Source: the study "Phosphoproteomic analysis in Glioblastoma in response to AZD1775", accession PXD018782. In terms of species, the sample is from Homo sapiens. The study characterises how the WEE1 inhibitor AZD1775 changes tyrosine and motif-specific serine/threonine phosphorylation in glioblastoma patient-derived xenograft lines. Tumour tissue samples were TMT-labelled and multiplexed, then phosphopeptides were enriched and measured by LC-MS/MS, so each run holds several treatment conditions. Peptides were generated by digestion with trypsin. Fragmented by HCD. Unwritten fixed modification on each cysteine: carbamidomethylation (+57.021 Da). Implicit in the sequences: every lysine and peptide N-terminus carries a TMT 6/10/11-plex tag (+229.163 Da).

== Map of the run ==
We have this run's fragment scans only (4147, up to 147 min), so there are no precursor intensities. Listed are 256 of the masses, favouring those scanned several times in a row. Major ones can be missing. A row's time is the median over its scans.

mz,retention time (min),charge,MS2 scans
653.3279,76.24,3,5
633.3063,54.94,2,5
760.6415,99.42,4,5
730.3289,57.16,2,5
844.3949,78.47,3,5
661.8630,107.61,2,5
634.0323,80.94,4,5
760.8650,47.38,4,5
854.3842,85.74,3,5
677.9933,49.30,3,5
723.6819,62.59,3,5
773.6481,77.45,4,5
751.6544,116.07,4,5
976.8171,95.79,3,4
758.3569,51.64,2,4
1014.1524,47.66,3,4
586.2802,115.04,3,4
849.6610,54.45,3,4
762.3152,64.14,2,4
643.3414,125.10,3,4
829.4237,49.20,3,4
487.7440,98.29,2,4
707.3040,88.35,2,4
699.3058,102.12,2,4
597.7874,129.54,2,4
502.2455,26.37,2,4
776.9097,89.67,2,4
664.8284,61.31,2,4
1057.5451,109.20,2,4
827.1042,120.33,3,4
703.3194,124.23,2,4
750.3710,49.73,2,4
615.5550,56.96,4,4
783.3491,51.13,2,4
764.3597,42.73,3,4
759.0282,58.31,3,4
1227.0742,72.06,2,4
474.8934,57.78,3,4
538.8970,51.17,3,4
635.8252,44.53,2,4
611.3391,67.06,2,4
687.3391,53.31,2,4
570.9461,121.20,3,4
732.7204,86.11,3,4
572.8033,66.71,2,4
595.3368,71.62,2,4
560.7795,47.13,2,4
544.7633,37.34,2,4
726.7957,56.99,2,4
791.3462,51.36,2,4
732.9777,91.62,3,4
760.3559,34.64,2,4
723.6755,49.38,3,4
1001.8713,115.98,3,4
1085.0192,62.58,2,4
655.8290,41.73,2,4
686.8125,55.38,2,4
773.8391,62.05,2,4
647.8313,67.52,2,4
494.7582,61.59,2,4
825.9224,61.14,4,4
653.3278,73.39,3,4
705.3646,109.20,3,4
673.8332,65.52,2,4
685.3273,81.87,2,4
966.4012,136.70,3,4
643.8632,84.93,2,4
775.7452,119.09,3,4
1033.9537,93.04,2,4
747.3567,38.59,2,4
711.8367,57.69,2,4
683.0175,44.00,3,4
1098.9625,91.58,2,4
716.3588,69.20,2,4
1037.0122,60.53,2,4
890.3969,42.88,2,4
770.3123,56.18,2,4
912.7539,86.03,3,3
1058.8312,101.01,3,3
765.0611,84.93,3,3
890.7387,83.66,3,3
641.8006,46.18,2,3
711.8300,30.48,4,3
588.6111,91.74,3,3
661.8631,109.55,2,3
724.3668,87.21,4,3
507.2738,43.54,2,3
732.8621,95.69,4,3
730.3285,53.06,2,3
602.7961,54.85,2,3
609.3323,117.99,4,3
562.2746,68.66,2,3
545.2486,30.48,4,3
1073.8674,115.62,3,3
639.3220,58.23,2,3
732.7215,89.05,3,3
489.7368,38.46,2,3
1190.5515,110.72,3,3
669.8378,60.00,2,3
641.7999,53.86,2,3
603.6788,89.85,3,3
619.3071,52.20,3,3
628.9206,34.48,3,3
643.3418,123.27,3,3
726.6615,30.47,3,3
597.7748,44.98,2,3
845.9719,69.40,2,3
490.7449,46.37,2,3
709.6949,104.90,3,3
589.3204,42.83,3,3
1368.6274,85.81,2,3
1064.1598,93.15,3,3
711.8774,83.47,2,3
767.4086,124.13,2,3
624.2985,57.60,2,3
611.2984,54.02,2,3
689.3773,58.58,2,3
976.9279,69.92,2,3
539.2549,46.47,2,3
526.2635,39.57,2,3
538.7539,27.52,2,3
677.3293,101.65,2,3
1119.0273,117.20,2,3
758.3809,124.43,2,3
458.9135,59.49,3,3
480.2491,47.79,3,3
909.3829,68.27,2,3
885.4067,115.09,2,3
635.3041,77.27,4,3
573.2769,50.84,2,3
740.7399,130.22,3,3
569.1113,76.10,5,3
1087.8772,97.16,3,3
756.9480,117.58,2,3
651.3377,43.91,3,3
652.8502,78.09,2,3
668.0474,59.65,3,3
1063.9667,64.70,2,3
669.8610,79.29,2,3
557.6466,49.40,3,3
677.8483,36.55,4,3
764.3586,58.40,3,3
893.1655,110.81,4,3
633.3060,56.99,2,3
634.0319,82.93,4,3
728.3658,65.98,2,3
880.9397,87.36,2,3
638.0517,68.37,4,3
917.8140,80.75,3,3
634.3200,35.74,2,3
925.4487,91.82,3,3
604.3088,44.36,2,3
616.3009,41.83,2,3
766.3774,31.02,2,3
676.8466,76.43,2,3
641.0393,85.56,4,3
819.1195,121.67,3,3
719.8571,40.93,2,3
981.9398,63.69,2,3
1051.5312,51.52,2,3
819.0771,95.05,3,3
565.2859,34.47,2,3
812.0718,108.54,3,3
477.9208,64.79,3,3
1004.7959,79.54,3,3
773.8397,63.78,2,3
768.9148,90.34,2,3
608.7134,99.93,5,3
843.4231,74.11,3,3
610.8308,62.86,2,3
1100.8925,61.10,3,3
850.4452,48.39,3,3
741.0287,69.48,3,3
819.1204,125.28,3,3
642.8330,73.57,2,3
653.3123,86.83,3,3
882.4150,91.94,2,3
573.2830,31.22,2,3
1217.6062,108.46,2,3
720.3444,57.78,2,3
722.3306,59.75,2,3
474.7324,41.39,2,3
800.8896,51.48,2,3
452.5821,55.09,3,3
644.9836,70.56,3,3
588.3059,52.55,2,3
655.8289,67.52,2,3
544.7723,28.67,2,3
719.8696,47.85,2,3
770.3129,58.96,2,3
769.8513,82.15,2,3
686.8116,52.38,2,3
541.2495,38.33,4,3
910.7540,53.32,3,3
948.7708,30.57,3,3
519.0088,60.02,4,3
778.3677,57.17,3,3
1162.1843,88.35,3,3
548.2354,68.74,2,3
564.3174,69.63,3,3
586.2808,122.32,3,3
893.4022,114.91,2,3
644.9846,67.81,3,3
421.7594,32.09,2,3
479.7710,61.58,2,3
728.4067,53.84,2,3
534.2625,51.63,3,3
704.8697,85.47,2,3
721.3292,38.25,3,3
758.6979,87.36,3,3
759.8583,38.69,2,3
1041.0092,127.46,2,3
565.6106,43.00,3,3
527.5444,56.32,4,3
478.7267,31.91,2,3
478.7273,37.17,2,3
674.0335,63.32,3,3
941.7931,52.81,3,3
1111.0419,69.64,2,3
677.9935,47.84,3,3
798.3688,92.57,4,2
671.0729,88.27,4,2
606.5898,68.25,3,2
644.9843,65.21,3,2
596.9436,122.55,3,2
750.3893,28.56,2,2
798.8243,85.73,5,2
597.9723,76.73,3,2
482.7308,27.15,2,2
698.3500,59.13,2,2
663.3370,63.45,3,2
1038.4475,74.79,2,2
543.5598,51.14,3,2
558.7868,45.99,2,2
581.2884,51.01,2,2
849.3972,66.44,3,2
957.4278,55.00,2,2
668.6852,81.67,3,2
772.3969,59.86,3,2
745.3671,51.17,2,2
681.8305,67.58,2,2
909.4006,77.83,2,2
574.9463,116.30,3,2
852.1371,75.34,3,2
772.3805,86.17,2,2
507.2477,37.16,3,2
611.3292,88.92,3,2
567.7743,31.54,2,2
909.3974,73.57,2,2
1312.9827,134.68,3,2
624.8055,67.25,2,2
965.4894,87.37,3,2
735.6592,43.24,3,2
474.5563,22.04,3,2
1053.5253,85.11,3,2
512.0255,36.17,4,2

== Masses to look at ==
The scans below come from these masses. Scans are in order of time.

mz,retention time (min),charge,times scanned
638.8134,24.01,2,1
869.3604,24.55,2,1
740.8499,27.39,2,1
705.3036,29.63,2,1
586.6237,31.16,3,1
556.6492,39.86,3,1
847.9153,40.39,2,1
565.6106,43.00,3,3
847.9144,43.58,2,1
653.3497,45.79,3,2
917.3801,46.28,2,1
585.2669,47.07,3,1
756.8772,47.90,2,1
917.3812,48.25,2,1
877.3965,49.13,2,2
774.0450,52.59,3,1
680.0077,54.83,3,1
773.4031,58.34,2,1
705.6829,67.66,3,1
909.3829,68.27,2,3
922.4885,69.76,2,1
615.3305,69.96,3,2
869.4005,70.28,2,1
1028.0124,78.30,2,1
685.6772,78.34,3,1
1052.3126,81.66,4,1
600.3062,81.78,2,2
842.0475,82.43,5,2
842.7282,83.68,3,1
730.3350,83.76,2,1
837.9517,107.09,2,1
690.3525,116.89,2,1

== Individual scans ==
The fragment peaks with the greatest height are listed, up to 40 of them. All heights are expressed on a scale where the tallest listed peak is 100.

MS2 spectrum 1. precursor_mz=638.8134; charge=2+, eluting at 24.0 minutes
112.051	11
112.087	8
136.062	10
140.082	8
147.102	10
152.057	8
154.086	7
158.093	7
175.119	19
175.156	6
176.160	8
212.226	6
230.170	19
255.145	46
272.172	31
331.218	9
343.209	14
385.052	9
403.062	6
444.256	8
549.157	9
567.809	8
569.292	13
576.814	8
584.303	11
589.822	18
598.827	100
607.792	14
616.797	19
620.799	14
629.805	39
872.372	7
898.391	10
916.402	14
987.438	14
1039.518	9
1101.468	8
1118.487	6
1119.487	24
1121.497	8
Proposed sequence: TY[+79.9663]GTTTAPR
Certainty: 0.98
Interpreted peaks: 175.119 y1 +R, 272.172 y2 +P, 343.209 y3 +A, 444.256 y4 +T, 331.218 b1 +T, 158.093 y1-NH3, 255.145 y2-NH3, 916.402 b6-H2O, 987.438 b7-H2O, 589.822 parent-H3PO4^2, 629.805 parent-H2O^2, 112.087 imm R-NH3, 230.170 tag ion

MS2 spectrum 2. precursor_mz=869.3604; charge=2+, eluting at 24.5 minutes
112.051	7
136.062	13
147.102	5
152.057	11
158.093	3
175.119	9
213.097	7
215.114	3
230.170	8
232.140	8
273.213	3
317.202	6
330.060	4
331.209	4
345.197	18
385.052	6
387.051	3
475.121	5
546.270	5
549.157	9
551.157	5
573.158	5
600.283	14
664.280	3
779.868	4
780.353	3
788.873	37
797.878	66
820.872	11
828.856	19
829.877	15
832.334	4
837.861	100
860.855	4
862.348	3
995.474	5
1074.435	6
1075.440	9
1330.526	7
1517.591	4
Proposed sequence: DGM[+15.9949]DNQGGY[+79.9663]GSVGR
Certainty: 0.85
Interpreted peaks: 175.119 y1 +R, 232.140 y2 +G, 331.209 y3 +V, 832.334 y8, 1074.435 y10 +NQ, 345.197 b1 +D, 664.280 b4 +GM[+15.9949]D, 158.093 y1-NH3, 215.114 y2-NH3, 600.283 b4-CH4SO, 317.202 a1, 230.170 tag ion

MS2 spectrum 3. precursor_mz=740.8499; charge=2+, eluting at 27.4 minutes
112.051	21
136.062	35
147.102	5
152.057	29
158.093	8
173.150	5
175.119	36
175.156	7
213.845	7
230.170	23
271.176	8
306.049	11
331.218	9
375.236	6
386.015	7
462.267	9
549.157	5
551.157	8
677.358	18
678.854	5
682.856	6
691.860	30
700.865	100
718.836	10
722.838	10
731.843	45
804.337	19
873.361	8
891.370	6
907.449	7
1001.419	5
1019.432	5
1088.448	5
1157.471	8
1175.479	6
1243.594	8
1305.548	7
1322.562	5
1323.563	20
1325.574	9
Proposed sequence: TY[+79.9663]TESQSSLR
Certainty: 0.99
Interpreted peaks: 175.119 y1 +R, 375.236 y3 +SL, 462.267 y4 +S, 677.358 y6 +SQ, 907.449 y8 +TE, 331.218 b1 +T, 804.337 b4 +Y[+79.9663]TE, 891.370 b5 +S, 1019.432 b6 +Q, 158.093 y1-NH3, 271.176 y2-NH3, 873.361 b5-H2O, 1001.419 b6-H2O, 1088.448 b7-H2O, 1175.479 b8-H2O, 691.860 parent-H3PO4^2, 731.843 parent-H2O^2, 230.170 tag ion

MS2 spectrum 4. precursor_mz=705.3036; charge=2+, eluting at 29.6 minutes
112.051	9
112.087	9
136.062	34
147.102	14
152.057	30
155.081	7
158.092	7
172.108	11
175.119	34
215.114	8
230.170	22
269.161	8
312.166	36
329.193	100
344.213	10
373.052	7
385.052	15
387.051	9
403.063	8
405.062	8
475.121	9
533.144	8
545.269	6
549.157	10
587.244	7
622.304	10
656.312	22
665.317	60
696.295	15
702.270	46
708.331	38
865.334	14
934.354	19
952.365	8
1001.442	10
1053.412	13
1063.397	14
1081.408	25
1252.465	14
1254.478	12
Proposed sequence: NY[+79.9663]DYSEPGR
Certainty: 0.99
Interpreted peaks: 175.119 y1 +R, 329.193 y3 +PG, 545.269 y5 +SE, 708.331 y6 +Y, 344.213 b1 +N, 587.244 b2 +Y[+79.9663], 702.270 b3 +D, 865.334 b4 +Y, 952.365 b5 +S, 1081.408 b6 +E, 158.092 y1-NH3, 215.114 y2-NH3, 312.166 y3-NH3, 934.354 b5-H2O, 1063.397 b6-H2O, 1053.412 a6, 656.312 parent-H3PO4^2, 696.295 parent-H2O^2, 155.081 int. PG, 112.087 imm R-NH3, 230.170 tag ion

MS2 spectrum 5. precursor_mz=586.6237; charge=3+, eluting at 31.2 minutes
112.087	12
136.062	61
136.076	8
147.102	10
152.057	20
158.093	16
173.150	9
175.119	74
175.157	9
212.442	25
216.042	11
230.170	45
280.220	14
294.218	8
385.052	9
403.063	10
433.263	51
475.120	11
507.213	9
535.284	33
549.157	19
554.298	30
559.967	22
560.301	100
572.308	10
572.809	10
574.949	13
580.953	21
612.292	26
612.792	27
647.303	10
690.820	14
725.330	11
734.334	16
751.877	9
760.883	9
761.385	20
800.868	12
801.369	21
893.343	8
Proposed sequence: KYDY[+79.9663]DSSSVR
Certainty: 0.90
Interpreted peaks: 175.119 y1 +R, 535.284 y5, 893.343 y7 +Y[+79.9663]D, 294.218 b1^2 +K, 433.263 b3^2 +YD, 612.292 b5^2 +Y[+79.9663]D, 158.093 y1-NH3, 112.087 imm R-NH3, 136.076 imm Y, 216.042 imm Y(ph), 230.170 tag ion, 612.792 b5^2 13C

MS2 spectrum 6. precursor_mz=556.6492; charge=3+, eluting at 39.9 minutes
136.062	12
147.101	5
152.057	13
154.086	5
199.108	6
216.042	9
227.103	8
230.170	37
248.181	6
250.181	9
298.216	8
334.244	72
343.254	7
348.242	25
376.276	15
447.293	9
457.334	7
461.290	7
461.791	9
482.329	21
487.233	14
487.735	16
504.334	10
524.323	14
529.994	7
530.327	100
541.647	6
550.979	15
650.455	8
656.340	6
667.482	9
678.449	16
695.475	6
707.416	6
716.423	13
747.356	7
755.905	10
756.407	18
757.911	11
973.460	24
Proposed sequence: IRPVPEY[+79.9663]QK
Certainty: 0.99
Interpreted peaks: 376.276 y1 +K, 504.334 y2 +Q, 973.460 y5 +PEY[+79.9663], 487.233 y5^2, 343.254 b1 +I, 250.181 b2^2 +R, 695.475 b4 +PV, 348.242 b4^2, 461.290 b6^2 +PE, 482.329 b2-NH3, 678.449 b4-NH3, 667.482 a4, 216.042 imm Y(ph), 230.170 tag ion, 487.735 y5^2 13C

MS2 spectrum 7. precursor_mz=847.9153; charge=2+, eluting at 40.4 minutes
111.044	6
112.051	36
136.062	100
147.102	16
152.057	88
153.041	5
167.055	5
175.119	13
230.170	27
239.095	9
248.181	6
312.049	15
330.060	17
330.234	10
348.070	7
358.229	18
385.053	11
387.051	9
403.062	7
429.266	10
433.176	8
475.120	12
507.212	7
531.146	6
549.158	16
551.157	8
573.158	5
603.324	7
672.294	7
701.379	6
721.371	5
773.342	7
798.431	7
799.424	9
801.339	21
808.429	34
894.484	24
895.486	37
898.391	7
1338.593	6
Proposed sequence: QAY[+79.9663]EPPPPPAYR
Certainty: 0.99
Interpreted peaks: 175.119 y1 +R, 603.324 y5, 894.484 y8 +PPP, 358.229 b1 +Q, 429.266 b2 +A, 672.294 b3 +Y[+79.9663], 801.339 b4 +E, 898.391 b5 +P, 330.234 a1, 773.342 a4, 230.170 tag ion

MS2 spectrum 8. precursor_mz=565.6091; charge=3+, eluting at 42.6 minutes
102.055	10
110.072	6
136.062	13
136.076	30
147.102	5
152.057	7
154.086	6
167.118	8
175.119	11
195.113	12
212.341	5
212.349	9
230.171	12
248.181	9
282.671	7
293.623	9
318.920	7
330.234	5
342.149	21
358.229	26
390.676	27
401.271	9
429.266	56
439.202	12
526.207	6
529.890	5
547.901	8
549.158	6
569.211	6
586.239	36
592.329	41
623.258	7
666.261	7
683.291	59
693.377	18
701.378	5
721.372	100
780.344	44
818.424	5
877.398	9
The same neutral mass as scan 7, at another charge, but 2 min later. A modification may sit on another residue here, which would move the fragments between the two sites. The peaks in common include that scan's b1, b2 and y1.
Proposed sequence: QAYEPPPPPAY[+79.9663]R
Certainty: 0.99
Interpreted peaks: 175.119 y1 +R, 586.239 y4 +PAY[+79.9663], 293.623 y4^2, 683.291 y5 +P, 342.149 y5^2, 780.344 y6 +P, 390.676 y6^2, 877.398 y7 +P, 439.202 y7^2, 358.229 b1 +Q, 429.266 b2 +A, 592.329 b3 +Y, 721.372 b4 +E, 818.424 b5 +P, 569.211 y4-NH3, 666.261 y5-NH3, 330.234 a1, 401.271 a2, 693.377 a4, 167.118 int. PP-CO, 195.113 int. PP, 102.055 imm E, 136.076 imm Y, 230.171 tag ion

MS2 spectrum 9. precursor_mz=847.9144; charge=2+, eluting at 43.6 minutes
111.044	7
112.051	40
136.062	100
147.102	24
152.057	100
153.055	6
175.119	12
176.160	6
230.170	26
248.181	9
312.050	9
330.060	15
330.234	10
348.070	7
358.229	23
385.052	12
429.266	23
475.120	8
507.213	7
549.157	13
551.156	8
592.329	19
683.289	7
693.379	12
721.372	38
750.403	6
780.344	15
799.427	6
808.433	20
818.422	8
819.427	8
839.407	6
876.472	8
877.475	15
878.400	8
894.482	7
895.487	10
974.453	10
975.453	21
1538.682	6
Same precursor as scan 7, but 3 min later. A modification may sit on another residue here, which would move the fragments between the two sites. Recurring here: scan 7's b1, b2 and y1.
Proposed sequence: QAYEPPPPPAY[+79.9663]R
Certainty: 0.99
Interpreted peaks: 175.119 y1 +R, 683.289 y5, 780.344 y6 +P, 974.453 y8 +PP, 358.229 b1 +Q, 429.266 b2 +A, 592.329 b3 +Y, 721.372 b4 +E, 818.422 b5 +P, 330.234 a1, 693.379 a4, 230.170 tag ion, 819.427 b5 13C

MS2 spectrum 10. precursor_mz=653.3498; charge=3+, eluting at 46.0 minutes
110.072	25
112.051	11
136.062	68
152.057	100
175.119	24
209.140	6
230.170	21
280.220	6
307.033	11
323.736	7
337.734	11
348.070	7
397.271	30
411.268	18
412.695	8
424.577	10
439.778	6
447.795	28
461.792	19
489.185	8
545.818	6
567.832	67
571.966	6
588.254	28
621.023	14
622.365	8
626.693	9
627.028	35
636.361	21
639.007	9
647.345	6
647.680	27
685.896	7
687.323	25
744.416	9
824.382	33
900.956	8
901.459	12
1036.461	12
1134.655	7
Proposed sequence: KSFTPDHVVY[+79.9663]AR
Certainty: 0.99
Interpreted peaks: 175.119 y1 +R, 489.185 y3 +Y[+79.9663]A, 588.254 y4 +V, 687.323 y5 +V, 824.382 y6 +H, 412.695 y6^2, 1036.461 y8 +PD, 337.734 b2^2 +KS, 411.268 b3^2 +F, 461.792 b4^2 +T, 1134.655 b6 +PD, 567.832 b6^2, 636.361 b7^2 +H, 685.896 b8^2 +V, 647.345 parent-H2O^3, 647.680 parent-NH3^3, 110.072 imm H, 230.170 tag ion

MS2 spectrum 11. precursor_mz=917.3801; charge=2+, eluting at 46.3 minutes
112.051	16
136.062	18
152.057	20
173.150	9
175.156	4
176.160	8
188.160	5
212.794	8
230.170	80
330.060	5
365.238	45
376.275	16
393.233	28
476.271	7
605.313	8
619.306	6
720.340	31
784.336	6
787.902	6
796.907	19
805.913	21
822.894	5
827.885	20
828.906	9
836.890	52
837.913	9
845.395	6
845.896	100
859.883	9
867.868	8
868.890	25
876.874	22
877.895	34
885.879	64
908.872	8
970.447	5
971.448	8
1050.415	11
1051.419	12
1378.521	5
Proposed sequence: YM[+15.9949]EDSTY[+79.9663]Y[+79.9663]K
Certainty: 0.85
Competing matches: YM[+15.9949]EDS[+79.9663]TYY[+79.9663]K [0.10]
Interpreted peaks (best match): 376.275 y1 +K, 619.306 y2 +Y[+79.9663], 1050.415 y5 +STY[+79.9663], 393.233 b1 +Y, 784.336 b4 +M[+15.9949]ED, 476.271 b2-CH4SO, 605.313 b3-CH4SO, 720.340 b4-CH4SO, 365.238 a1, 230.170 tag ion, 1051.419 y5 13C

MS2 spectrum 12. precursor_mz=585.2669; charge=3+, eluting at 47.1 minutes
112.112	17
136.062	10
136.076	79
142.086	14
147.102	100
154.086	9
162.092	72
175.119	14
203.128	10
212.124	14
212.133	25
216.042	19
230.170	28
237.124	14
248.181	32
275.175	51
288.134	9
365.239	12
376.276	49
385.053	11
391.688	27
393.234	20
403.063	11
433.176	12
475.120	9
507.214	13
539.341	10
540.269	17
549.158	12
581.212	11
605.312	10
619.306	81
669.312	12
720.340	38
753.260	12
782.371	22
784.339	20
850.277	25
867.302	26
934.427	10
Compared with scan 11, the neutral mass is about 79.97 Da lighter. Recurring here: scan 11's b1, b4, y1 and y2.
Proposed sequence: YM[+15.9949]EDSTYY[+79.9663]K
Certainty: 0.95
Interpreted peaks: 376.276 y1 +K, 619.306 y2 +Y[+79.9663], 782.371 y3 +Y, 391.688 y3^2, 393.234 b1 +Y, 540.269 b2 +M[+15.9949], 669.312 b3 +E, 784.339 b4 +D, 605.312 b3-CH4SO, 720.340 b4-CH4SO, 365.239 a1, 136.076 imm Y, 216.042 imm Y(ph), 230.170 tag ion

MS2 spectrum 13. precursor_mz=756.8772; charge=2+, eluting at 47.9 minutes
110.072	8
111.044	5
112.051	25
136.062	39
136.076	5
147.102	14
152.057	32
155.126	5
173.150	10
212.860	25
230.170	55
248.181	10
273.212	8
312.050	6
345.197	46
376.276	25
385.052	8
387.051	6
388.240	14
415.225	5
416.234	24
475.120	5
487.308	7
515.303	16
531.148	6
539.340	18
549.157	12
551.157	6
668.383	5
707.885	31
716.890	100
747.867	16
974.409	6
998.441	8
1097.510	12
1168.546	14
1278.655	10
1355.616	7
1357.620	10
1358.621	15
Proposed sequence: DAVY[+79.9663]SEYK
Certainty: 0.98
Interpreted peaks: 376.276 y1 +K, 539.340 y2 +Y, 668.383 y3 +E, 998.441 y5 +Y[+79.9663]S, 1097.510 y6 +V, 1168.546 y7 +A, 345.197 b1 +D, 416.234 b2 +A, 515.303 b3 +V, 974.409 b6 +Y[+79.9663]SE, 388.240 a2, 487.308 a3, 707.885 parent-H3PO4^2, 747.867 parent-H2O^2, 136.076 imm Y, 230.170 tag ion

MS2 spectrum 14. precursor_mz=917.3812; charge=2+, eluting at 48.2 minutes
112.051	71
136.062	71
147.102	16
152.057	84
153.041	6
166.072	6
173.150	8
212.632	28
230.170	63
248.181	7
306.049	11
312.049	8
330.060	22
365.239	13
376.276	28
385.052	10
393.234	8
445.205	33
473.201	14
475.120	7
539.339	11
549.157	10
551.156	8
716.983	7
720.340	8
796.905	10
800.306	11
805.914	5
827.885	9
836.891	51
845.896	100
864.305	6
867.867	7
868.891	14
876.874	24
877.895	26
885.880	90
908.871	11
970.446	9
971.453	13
Proposed sequence: Y[+79.9663]M[+15.9949]EDS[+79.9663]TYYK
Certainty: 0.40
Competing matches: Y[+79.9663]M[+15.9949]EDSTY[+79.9663]YK [0.30]; Y[+79.9663]M[+15.9949]EDST[+79.9663]YYK [0.15]
Interpreted peaks (best match): 376.276 y1 +K, 539.339 y2 +Y, 970.446 y5 +S[+79.9663]TY, 473.201 b1 +Y[+79.9663], 864.305 b4 +M[+15.9949]ED, 800.306 b4-CH4SO, 445.205 a1, 908.871 parent-NH3^2, 230.170 tag ion

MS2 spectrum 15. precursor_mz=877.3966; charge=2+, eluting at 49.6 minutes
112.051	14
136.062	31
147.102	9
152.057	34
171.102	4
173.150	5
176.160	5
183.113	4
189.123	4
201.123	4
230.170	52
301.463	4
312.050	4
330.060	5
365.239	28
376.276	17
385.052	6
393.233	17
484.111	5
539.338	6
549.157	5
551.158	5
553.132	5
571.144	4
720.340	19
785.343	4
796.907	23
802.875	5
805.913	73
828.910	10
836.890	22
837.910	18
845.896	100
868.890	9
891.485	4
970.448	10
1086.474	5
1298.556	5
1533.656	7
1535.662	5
Relative to scan 11, this peptide measures about 79.97 Da lighter. The peaks in common include that scan's b1 and y1. Shifted by that mass: scan 11's y2 to 539.338, y5 to 970.448.
Proposed sequence: YM[+15.9949]EDSTY[+79.9663]YK
Certainty: 0.80
Competing matches: YM[+15.9949]EDS[+79.9663]TYYK [0.05]
Interpreted peaks (best match): 376.276 y1 +K, 539.338 y2 +Y, 970.448 y5 +STY[+79.9663], 393.233 b1 +Y, 720.340 b4-CH4SO, 365.239 a1, 868.890 parent-NH3^2, 230.170 tag ion

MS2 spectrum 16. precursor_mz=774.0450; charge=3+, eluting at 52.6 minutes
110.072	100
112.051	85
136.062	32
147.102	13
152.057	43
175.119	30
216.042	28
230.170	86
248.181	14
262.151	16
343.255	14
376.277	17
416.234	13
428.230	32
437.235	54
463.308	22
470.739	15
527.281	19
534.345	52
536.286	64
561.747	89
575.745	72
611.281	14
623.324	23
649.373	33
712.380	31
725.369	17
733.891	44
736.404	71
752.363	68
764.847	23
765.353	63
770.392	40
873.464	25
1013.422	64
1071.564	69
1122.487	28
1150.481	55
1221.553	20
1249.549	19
Proposed sequence: YTEFY[+79.9663]HVPTHSDASK
Certainty: 0.99
Interpreted peaks: 376.277 y1 +K, 463.308 y2 +S, 534.345 y3 +A, 649.373 y4 +D, 736.404 y5 +S, 873.464 y6 +H, 437.235 y6^2, 1071.564 y8 +PT, 536.286 y8^2, 623.324 b3 +YTE, 770.392 b4 +F, 1013.422 b5 +Y[+79.9663], 1150.481 b6 +H, 575.745 b6^2, 1249.549 b7 +V, 428.230 y6-H2O^2, 527.281 y8-H2O^2, 1122.487 a6, 1221.553 a7, 110.072 imm H, 216.042 imm Y(ph), 230.170 tag ion

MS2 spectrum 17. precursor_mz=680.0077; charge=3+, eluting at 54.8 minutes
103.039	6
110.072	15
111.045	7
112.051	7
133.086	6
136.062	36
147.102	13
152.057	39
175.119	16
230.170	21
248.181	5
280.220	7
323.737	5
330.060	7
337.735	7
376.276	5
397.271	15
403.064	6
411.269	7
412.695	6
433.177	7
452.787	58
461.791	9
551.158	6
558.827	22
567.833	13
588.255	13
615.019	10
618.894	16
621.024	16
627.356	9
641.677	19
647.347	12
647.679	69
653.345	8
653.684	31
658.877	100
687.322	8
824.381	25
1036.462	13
Against scan 10, the neutral mass is about 79.97 Da heavier. Shared peaks include that scan's b2^2, b3^2, y1, y4, y5, y6, y6^2 and y8.
Proposed sequence: KSFT[+79.9663]PDHVVY[+79.9663]AR
Certainty: 0.99
Interpreted peaks: 175.119 y1 +R, 588.255 y4 +VY[+79.9663]A, 687.322 y5 +V, 824.381 y6 +H, 412.695 y6^2, 1036.462 y8 +PD, 337.735 b2^2 +KS, 411.269 b3^2 +F, 452.787 b4-H3PO4^2, 558.827 b6-H3PO4^2, 627.356 b7-H3PO4^2, 647.347 parent-H3PO4^3, 110.072 imm H, 230.170 tag ion

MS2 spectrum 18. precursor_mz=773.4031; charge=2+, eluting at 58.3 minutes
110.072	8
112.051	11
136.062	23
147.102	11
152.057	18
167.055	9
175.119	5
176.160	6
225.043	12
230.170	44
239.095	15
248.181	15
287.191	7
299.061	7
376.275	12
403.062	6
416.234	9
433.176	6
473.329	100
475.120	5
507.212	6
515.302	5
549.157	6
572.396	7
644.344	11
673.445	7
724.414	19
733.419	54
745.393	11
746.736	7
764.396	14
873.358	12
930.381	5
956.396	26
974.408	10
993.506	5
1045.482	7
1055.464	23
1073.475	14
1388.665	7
Proposed sequence: GEY[+79.9663]DVTVPK
Certainty: 0.99
Interpreted peaks: 376.275 y1 +K, 473.329 y2 +P, 572.396 y3 +V, 673.445 y4 +T, 287.191 b1 +G, 416.234 b2 +E, 873.358 b5 +Y[+79.9663]DV, 974.408 b6 +T, 1073.475 b7 +V, 956.396 b6-H2O, 1055.464 b7-H2O, 1045.482 a7, 724.414 parent-H3PO4^2, 764.396 parent-H2O^2, 230.170 tag ion

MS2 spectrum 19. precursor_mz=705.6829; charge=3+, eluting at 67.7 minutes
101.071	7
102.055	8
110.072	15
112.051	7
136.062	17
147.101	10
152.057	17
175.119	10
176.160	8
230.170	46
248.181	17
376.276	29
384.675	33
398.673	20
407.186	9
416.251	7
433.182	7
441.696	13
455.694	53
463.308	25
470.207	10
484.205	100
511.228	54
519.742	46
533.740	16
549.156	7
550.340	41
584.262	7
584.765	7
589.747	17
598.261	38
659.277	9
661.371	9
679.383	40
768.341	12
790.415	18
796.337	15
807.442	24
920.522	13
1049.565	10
Proposed sequence: WY[+79.9663]HNGVELQESSK
Certainty: 0.99
Interpreted peaks: 376.276 y1 +K, 463.308 y2 +S, 550.340 y3 +S, 679.383 y4 +E, 807.442 y5 +Q, 920.522 y6 +L, 1049.565 y7 +E, 416.251 b1 +W, 659.277 b2 +Y[+79.9663], 796.337 b3 +H, 398.673 b3^2, 455.694 b4^2 +N, 484.205 b5^2 +G, 533.740 b6^2 +V, 598.261 b7^2 +E, 661.371 y4-H2O, 790.415 y5-NH3, 589.747 b7-NH3^2, 768.341 a3, 101.071 imm Q, 102.055 imm E, 110.072 imm H, 230.170 tag ion

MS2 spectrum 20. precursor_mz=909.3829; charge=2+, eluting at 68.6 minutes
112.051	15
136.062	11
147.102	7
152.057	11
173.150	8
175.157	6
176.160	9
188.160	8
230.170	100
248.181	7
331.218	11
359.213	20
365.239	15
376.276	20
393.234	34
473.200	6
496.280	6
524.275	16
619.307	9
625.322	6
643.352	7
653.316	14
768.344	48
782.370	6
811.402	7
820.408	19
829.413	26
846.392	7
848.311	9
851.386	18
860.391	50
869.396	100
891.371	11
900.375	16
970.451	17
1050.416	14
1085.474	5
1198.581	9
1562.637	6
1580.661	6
Proposed sequence: YMEDST[+79.9663]YY[+79.9663]K
Certainty: 0.50
Competing matches: YMEDS[+79.9663]TYY[+79.9663]K [0.30]; YMEDSTY[+79.9663]Y[+79.9663]K [0.20]
Interpreted peaks (best match): 376.276 y1 +K, 619.307 y2 +Y[+79.9663], 782.370 y3 +Y, 1050.416 y5 +ST[+79.9663], 393.234 b1 +Y, 524.275 b2 +M, 653.316 b3 +E, 768.344 b4 +D, 365.239 a1, 496.280 a2, 625.322 a3, 860.391 parent-H3PO4^2, 900.375 parent-H2O^2, 230.170 tag ion

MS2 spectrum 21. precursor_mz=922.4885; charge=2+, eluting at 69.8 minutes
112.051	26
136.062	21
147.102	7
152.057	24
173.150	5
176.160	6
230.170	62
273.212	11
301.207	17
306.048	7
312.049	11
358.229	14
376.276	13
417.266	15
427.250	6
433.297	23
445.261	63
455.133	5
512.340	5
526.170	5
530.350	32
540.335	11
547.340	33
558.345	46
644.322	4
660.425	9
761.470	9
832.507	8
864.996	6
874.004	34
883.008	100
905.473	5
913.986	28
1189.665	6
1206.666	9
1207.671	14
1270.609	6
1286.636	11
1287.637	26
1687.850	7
Proposed sequence: AGSLPNY[+79.9663]ATINGK
Certainty: 0.99
Interpreted peaks: 376.276 y1 +K, 433.297 y2 +G, 547.340 y3 +N, 660.425 y4 +I, 761.470 y5 +T, 832.507 y6 +A, 1286.636 y9 +PNY[+79.9663], 301.207 b1 +A, 358.229 b2 +G, 445.261 b3 +S, 558.345 b4 +L, 427.250 b3-H2O, 540.335 b4-H2O, 273.212 a1, 417.266 a3, 530.350 a4, 455.133 int. PNY[+79.9663], 526.170 int. PNY[+79.9663]A, 230.170 tag ion

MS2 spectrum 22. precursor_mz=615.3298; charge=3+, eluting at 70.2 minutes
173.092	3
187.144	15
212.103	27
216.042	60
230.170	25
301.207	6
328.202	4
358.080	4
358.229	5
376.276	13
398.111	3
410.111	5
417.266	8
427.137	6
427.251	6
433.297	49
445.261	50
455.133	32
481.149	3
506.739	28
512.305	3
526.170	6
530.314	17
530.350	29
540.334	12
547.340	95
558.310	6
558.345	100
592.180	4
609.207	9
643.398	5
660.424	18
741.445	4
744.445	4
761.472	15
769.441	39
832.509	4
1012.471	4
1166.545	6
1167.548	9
Same neutral mass as scan 21, in a different charge state and at about the same time. Shared peaks include scan 21's b3, b4, y1, y2, y3, y4, y5 and y6.
Proposed sequence: AGSLPNY[+79.9663]ATINGK
Certainty: 0.99
Interpreted peaks: 376.276 y1 +K, 433.297 y2 +G, 547.340 y3 +N, 660.424 y4 +I, 761.472 y5 +T, 832.509 y6 +A, 301.207 b1 +A, 358.229 b2 +G, 445.261 b3 +S, 558.345 b4 +L, 769.441 b6 +PN, 1012.471 b7 +Y[+79.9663], 530.314 y3-NH3, 643.398 y4-NH3, 744.445 y5-NH3, 427.251 b3-H2O, 540.334 b4-H2O, 1166.545 b9-H2O, 417.266 a3, 530.350 a4, 741.445 a6, 173.092 int. AT, 212.103 int. PN, 358.080 int. NY[+79.9663], 455.133 int. PNY[+79.9663], 526.170 int. PNY[+79.9663]A, 216.042 imm Y(ph), 230.170 tag ion, 1167.548 b9-H2O 13C

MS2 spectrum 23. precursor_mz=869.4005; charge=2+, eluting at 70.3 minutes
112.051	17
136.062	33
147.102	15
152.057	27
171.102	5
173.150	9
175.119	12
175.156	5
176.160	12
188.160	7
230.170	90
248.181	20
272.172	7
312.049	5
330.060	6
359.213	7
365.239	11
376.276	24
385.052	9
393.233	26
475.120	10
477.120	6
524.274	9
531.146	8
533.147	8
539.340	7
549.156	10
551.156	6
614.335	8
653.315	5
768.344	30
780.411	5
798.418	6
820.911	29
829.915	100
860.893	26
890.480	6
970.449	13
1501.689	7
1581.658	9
Relative to scan 12, this peptide measures about 15.99 Da lighter. Shared peaks include scan 12's b1 and y1. Moved by the same mass: scan 12's b2 to 524.274, b3 to 653.315, b4 to 768.344.
Proposed sequence: YMEDSTY[+79.9663]YK
Certainty: 0.95
Interpreted peaks: 376.276 y1 +K, 539.340 y2 +Y, 970.449 y5 +STY[+79.9663], 393.233 b1 +Y, 524.274 b2 +M, 653.315 b3 +E, 768.344 b4 +D, 365.239 a1, 230.170 tag ion

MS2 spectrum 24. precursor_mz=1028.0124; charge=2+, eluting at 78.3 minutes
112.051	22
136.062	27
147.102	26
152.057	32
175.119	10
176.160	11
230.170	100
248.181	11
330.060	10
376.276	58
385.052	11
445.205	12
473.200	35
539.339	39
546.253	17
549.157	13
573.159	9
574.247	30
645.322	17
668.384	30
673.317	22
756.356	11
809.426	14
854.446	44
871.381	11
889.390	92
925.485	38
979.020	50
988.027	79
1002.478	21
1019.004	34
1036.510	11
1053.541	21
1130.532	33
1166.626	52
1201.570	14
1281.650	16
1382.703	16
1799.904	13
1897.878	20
Proposed sequence: Y[+79.9663]TVTDLQAGEEYK
Certainty: 0.99
Interpreted peaks: 376.276 y1 +K, 539.339 y2 +Y, 668.384 y3 +E, 854.446 y5 +GE, 925.485 y6 +A, 1053.541 y7 +Q, 1166.626 y8 +L, 1281.650 y9 +D, 1382.703 y10 +T, 473.200 b1 +Y[+79.9663], 574.247 b2 +T, 673.317 b3 +V, 889.390 b5 +TD, 1002.478 b6 +L, 1130.532 b7 +Q, 1201.570 b8 +A, 1036.510 y7-NH3, 756.356 b4-H2O, 871.381 b5-H2O, 445.205 a1, 546.253 a2, 645.322 a3, 979.020 parent-H3PO4^2, 1019.004 parent-H2O^2, 230.170 tag ion

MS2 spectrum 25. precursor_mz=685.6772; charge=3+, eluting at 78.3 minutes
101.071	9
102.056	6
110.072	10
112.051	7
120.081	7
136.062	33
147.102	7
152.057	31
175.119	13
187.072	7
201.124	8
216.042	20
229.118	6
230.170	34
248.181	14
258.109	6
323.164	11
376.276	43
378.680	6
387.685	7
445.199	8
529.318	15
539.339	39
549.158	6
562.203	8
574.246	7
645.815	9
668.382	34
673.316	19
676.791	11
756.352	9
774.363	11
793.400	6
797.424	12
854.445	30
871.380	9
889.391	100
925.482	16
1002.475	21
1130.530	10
The same neutral mass as scan 24, at another charge and at about the same time. Recurring here: scan 24's b5, b6, b7, y1, y2, y3, y5 and y6.
Proposed sequence: Y[+79.9663]TVTDLQAGEEYK
Certainty: 0.99
Interpreted peaks: 376.276 y1 +K, 539.339 y2 +Y, 668.382 y3 +E, 797.424 y4 +E, 854.445 y5 +G, 925.482 y6 +A, 574.246 b2 +Y[+79.9663]T, 673.316 b3 +V, 774.363 b4 +T, 889.391 b5 +D, 1002.475 b6 +L, 1130.530 b7 +Q, 756.352 b4-H2O, 871.380 b5-H2O, 187.072 int. GE, 201.124 int. TV, 229.118 int. DL, 258.109 int. AGE, 101.071 imm Q, 102.056 imm E, 216.042 imm Y(ph), 230.170 tag ion

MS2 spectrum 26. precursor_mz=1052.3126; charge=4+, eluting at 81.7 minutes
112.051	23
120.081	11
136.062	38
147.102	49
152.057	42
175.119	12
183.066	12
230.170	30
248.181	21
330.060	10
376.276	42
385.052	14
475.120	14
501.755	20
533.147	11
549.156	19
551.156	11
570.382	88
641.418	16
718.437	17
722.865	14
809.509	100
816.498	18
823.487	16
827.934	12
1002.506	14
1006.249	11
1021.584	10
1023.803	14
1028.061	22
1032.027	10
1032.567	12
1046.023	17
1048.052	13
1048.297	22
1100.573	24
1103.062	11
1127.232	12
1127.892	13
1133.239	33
Proposed sequence: GSIDREDGSLQGPIGNQHIY[+79.9663]QPVGKPDPAAPPK
Certainty: 0.90
Interpreted peaks: 376.276 y1 +K, 570.382 y3 +PP, 641.418 y4 +A, 809.509 y6 +PA, 1021.584 y8 +PD, 718.437 y10^2 +GK, 816.498 y12^2 +PV, 1002.506 b7, 501.755 b7^2, 722.865 b12^2, 827.934 b14^2 +PI, 1046.023 b18^2, 1133.239 b27^3, 1048.052 parent-NH3^4, 823.487 int. PVGKPD, 230.170 tag ion, 1048.297 parent-NH3^4 13C

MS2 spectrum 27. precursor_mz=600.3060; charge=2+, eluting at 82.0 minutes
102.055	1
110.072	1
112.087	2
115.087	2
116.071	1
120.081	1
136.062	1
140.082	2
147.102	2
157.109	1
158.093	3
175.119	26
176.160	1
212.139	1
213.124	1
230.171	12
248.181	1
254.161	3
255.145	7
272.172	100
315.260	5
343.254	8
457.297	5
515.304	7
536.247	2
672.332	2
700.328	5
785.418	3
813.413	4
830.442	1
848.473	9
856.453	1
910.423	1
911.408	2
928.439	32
Proposed sequence: LNY[+79.9663]LDPR
Certainty: 0.99
Interpreted peaks: 175.119 y1 +R, 272.172 y2 +P, 343.254 b1 +L, 457.297 b2 +N, 700.328 b3 +Y[+79.9663], 813.413 b4 +L, 928.439 b5 +D, 157.109 y1-H2O, 158.093 y1-NH3, 254.161 y2-H2O, 255.145 y2-NH3, 910.423 b5-H2O, 911.408 b5-NH3, 315.260 a1, 672.332 a3, 785.418 a4, 112.087 imm R-NH3, 230.171 tag ion

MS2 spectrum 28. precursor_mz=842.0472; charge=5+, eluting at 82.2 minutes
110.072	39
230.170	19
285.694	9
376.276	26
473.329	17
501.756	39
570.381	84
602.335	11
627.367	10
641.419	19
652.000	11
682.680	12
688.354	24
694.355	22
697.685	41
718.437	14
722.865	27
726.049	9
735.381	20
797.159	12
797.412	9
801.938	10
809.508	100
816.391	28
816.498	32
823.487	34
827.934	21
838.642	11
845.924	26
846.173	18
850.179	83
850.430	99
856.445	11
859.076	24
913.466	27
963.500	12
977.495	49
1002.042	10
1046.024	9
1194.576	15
The same neutral mass as scan 26, in a different charge state. Recurring here: scan 26's b14^2, b18^2, y1, y3, y4, y6, y10^2 and y12^2.
Proposed sequence: GSIDREDGSLQGPIGNQHIY[+79.9663]QPVGKPDPAAPPK
Certainty: 0.99
Interpreted peaks: 376.276 y1 +K, 473.329 y2 +P, 570.381 y3 +P, 285.694 y3^2, 641.419 y4 +A, 809.508 y6 +PA, 718.437 y10^2, 816.498 y12^2 +PV, 1002.042 y14^2 +Y[+79.9663]Q, 602.335 b4, 501.756 b7^2 +RED, 694.355 b11^2, 722.865 b12^2 +G, 827.934 b14^2 +PI, 856.445 b15^2 +G, 913.466 b16^2 +N, 977.495 b17^2 +Q, 1046.024 b18^2 +H, 697.685 b18^3, 735.381 b19^3 +I, 816.391 b20^3 +Y[+79.9663], 859.076 b21^3 +Q, 838.642 parent-NH3^5, 627.367 int. GKPD, 823.487 int. PVGKPD, 110.072 imm H, 230.170 tag ion

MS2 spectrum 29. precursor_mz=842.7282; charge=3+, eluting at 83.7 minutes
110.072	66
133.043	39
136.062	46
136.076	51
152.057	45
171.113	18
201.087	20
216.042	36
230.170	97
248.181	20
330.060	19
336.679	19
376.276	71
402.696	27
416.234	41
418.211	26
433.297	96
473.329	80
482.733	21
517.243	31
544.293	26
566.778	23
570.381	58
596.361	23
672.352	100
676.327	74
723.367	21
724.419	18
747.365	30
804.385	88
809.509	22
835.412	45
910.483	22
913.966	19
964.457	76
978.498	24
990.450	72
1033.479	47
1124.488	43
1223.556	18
Proposed sequence: ADQQYECVAEIGEGAY[+79.9663]GK
Certainty: 0.99
Interpreted peaks: 376.276 y1 +K, 433.297 y2 +G, 676.327 y3 +Y[+79.9663], 747.365 y4 +A, 804.385 y5 +G, 402.696 y5^2, 990.450 y7 +GE, 416.234 b2 +AD, 544.293 b3 +Q, 672.352 b4 +Q, 835.412 b5 +Y, 964.457 b6 +E, 1124.488 b7 +C, 1223.556 b8 +V, 171.113 int. VA, 201.087 int. AE, 133.043 imm C(cam), 136.076 imm Y, 216.042 imm Y(ph), 230.170 tag ion

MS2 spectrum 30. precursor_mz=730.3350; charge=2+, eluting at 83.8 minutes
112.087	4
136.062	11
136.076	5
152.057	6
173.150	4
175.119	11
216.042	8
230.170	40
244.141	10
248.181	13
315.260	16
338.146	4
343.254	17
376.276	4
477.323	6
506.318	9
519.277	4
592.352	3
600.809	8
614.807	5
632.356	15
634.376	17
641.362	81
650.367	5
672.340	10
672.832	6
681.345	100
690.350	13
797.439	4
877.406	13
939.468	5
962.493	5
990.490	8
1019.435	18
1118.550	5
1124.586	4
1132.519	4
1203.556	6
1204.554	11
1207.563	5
Proposed sequence: IYQY[+79.9663]IQS[+79.9663]R
Certainty: 0.99
Interpreted peaks: 175.119 y1 +R, 343.254 b1 +I, 506.318 b2 +Y, 634.376 b3 +Q, 877.406 b4 +Y[+79.9663], 990.490 b5 +I, 1118.550 b6 +Q, 244.141 y2-H3PO4, 1019.435 y7-H3PO4, 315.260 a1, 962.493 a5, 681.345 parent-H3PO4^2, 112.087 imm R-NH3, 136.076 imm Y, 216.042 imm Y(ph), 230.170 tag ion

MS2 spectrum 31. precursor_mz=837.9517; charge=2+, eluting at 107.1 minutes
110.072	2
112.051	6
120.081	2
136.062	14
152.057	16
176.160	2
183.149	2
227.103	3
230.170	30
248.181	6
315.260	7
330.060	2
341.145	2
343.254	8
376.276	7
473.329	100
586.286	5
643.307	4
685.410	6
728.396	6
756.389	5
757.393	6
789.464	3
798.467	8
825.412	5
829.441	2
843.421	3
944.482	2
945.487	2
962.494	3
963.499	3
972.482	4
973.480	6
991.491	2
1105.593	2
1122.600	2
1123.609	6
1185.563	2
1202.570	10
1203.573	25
Proposed sequence: IY[+79.9663]GISFPDPK
Certainty: 0.99
Interpreted peaks: 376.276 y1 +K, 473.329 y2 +P, 685.410 y4 +PD, 343.254 b1 +I, 586.286 b2 +Y[+79.9663], 643.307 b3 +G, 756.389 b4 +I, 843.421 b5 +S, 1202.570 b8 +FPD, 825.412 b5-H2O, 972.482 b6-H2O, 315.260 a1, 728.396 a4, 829.441 parent-NH3^2, 120.081 imm F, 230.170 tag ion

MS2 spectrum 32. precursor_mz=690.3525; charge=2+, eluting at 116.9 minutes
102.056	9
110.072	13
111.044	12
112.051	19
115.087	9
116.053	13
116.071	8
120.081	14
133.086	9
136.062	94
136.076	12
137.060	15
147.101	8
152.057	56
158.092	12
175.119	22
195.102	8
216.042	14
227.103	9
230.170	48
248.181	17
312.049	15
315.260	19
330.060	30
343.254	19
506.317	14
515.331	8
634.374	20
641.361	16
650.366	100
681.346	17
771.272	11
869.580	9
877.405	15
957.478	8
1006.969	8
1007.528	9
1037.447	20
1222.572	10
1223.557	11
Compared with scan 30, this peptide measures about 79.97 Da lighter. Shared peaks include that scan's b1, b2, b3, b4 and y1.
Proposed sequence: IYQY[+79.9663]IQSR
Certainty: 0.99
Interpreted peaks: 175.119 y1 +R, 1037.447 y7, 343.254 b1 +I, 506.317 b2 +Y, 634.374 b3 +Q, 877.405 b4 +Y[+79.9663], 158.092 y1-NH3, 315.260 a1, 641.361 parent-H3PO4^2, 681.346 parent-H2O^2, 136.076 imm Y, 216.042 imm Y(ph), 230.170 tag ion

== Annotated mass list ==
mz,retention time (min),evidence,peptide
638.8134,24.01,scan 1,TY[+79.9663]GTTTAPR
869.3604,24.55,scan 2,DGM[+15.9949]DNQGGY[+79.9663]GSVGR
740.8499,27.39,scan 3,TY[+79.9663]TESQSSLR
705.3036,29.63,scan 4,NY[+79.9663]DYSEPGR
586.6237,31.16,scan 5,KYDY[+79.9663]DSSSVR
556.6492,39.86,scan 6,IRPVPEY[+79.9663]QK
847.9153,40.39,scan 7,QAY[+79.9663]EPPPPPAYR
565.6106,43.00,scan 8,QAYEPPPPPAY[+79.9663]R
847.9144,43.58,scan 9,QAYEPPPPPAY[+79.9663]R
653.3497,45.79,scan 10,KSFTPDHVVY[+79.9663]AR
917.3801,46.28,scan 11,YM[+15.9949]EDSTY[+79.9663]Y[+79.9663]K (site uncertain)
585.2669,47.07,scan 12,YM[+15.9949]EDSTYY[+79.9663]K
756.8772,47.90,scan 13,DAVY[+79.9663]SEYK
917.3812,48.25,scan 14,Y[+79.9663]M[+15.9949]EDS[+79.9663]TYYK (site uncertain)
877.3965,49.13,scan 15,YM[+15.9949]EDSTY[+79.9663]YK (site uncertain)
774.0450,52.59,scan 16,YTEFY[+79.9663]HVPTHSDASK
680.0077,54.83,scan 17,KSFT[+79.9663]PDHVVY[+79.9663]AR
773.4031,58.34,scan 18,GEY[+79.9663]DVTVPK
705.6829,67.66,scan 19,WY[+79.9663]HNGVELQESSK
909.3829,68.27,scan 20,YMEDST[+79.9663]YY[+79.9663]K (site uncertain)
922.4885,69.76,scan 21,AGSLPNY[+79.9663]ATINGK
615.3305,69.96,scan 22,AGSLPNY[+79.9663]ATINGK
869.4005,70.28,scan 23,YMEDSTY[+79.9663]YK
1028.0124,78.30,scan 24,Y[+79.9663]TVTDLQAGEEYK
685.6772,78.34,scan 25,Y[+79.9663]TVTDLQAGEEYK
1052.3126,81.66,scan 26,GSIDREDGSLQGPIGNQHIY[+79.9663]QPVGKPDPAAPPK
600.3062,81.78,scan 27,LNY[+79.9663]LDPR
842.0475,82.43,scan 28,GSIDREDGSLQGPIGNQHIY[+79.9663]QPVGKPDPAAPPK
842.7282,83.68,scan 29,ADQQYECVAEIGEGAY[+79.9663]GK
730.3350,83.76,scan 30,IYQY[+79.9663]IQS[+79.9663]R
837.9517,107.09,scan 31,IY[+79.9663]GISFPDPK
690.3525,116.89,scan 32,IYQY[+79.9663]IQSR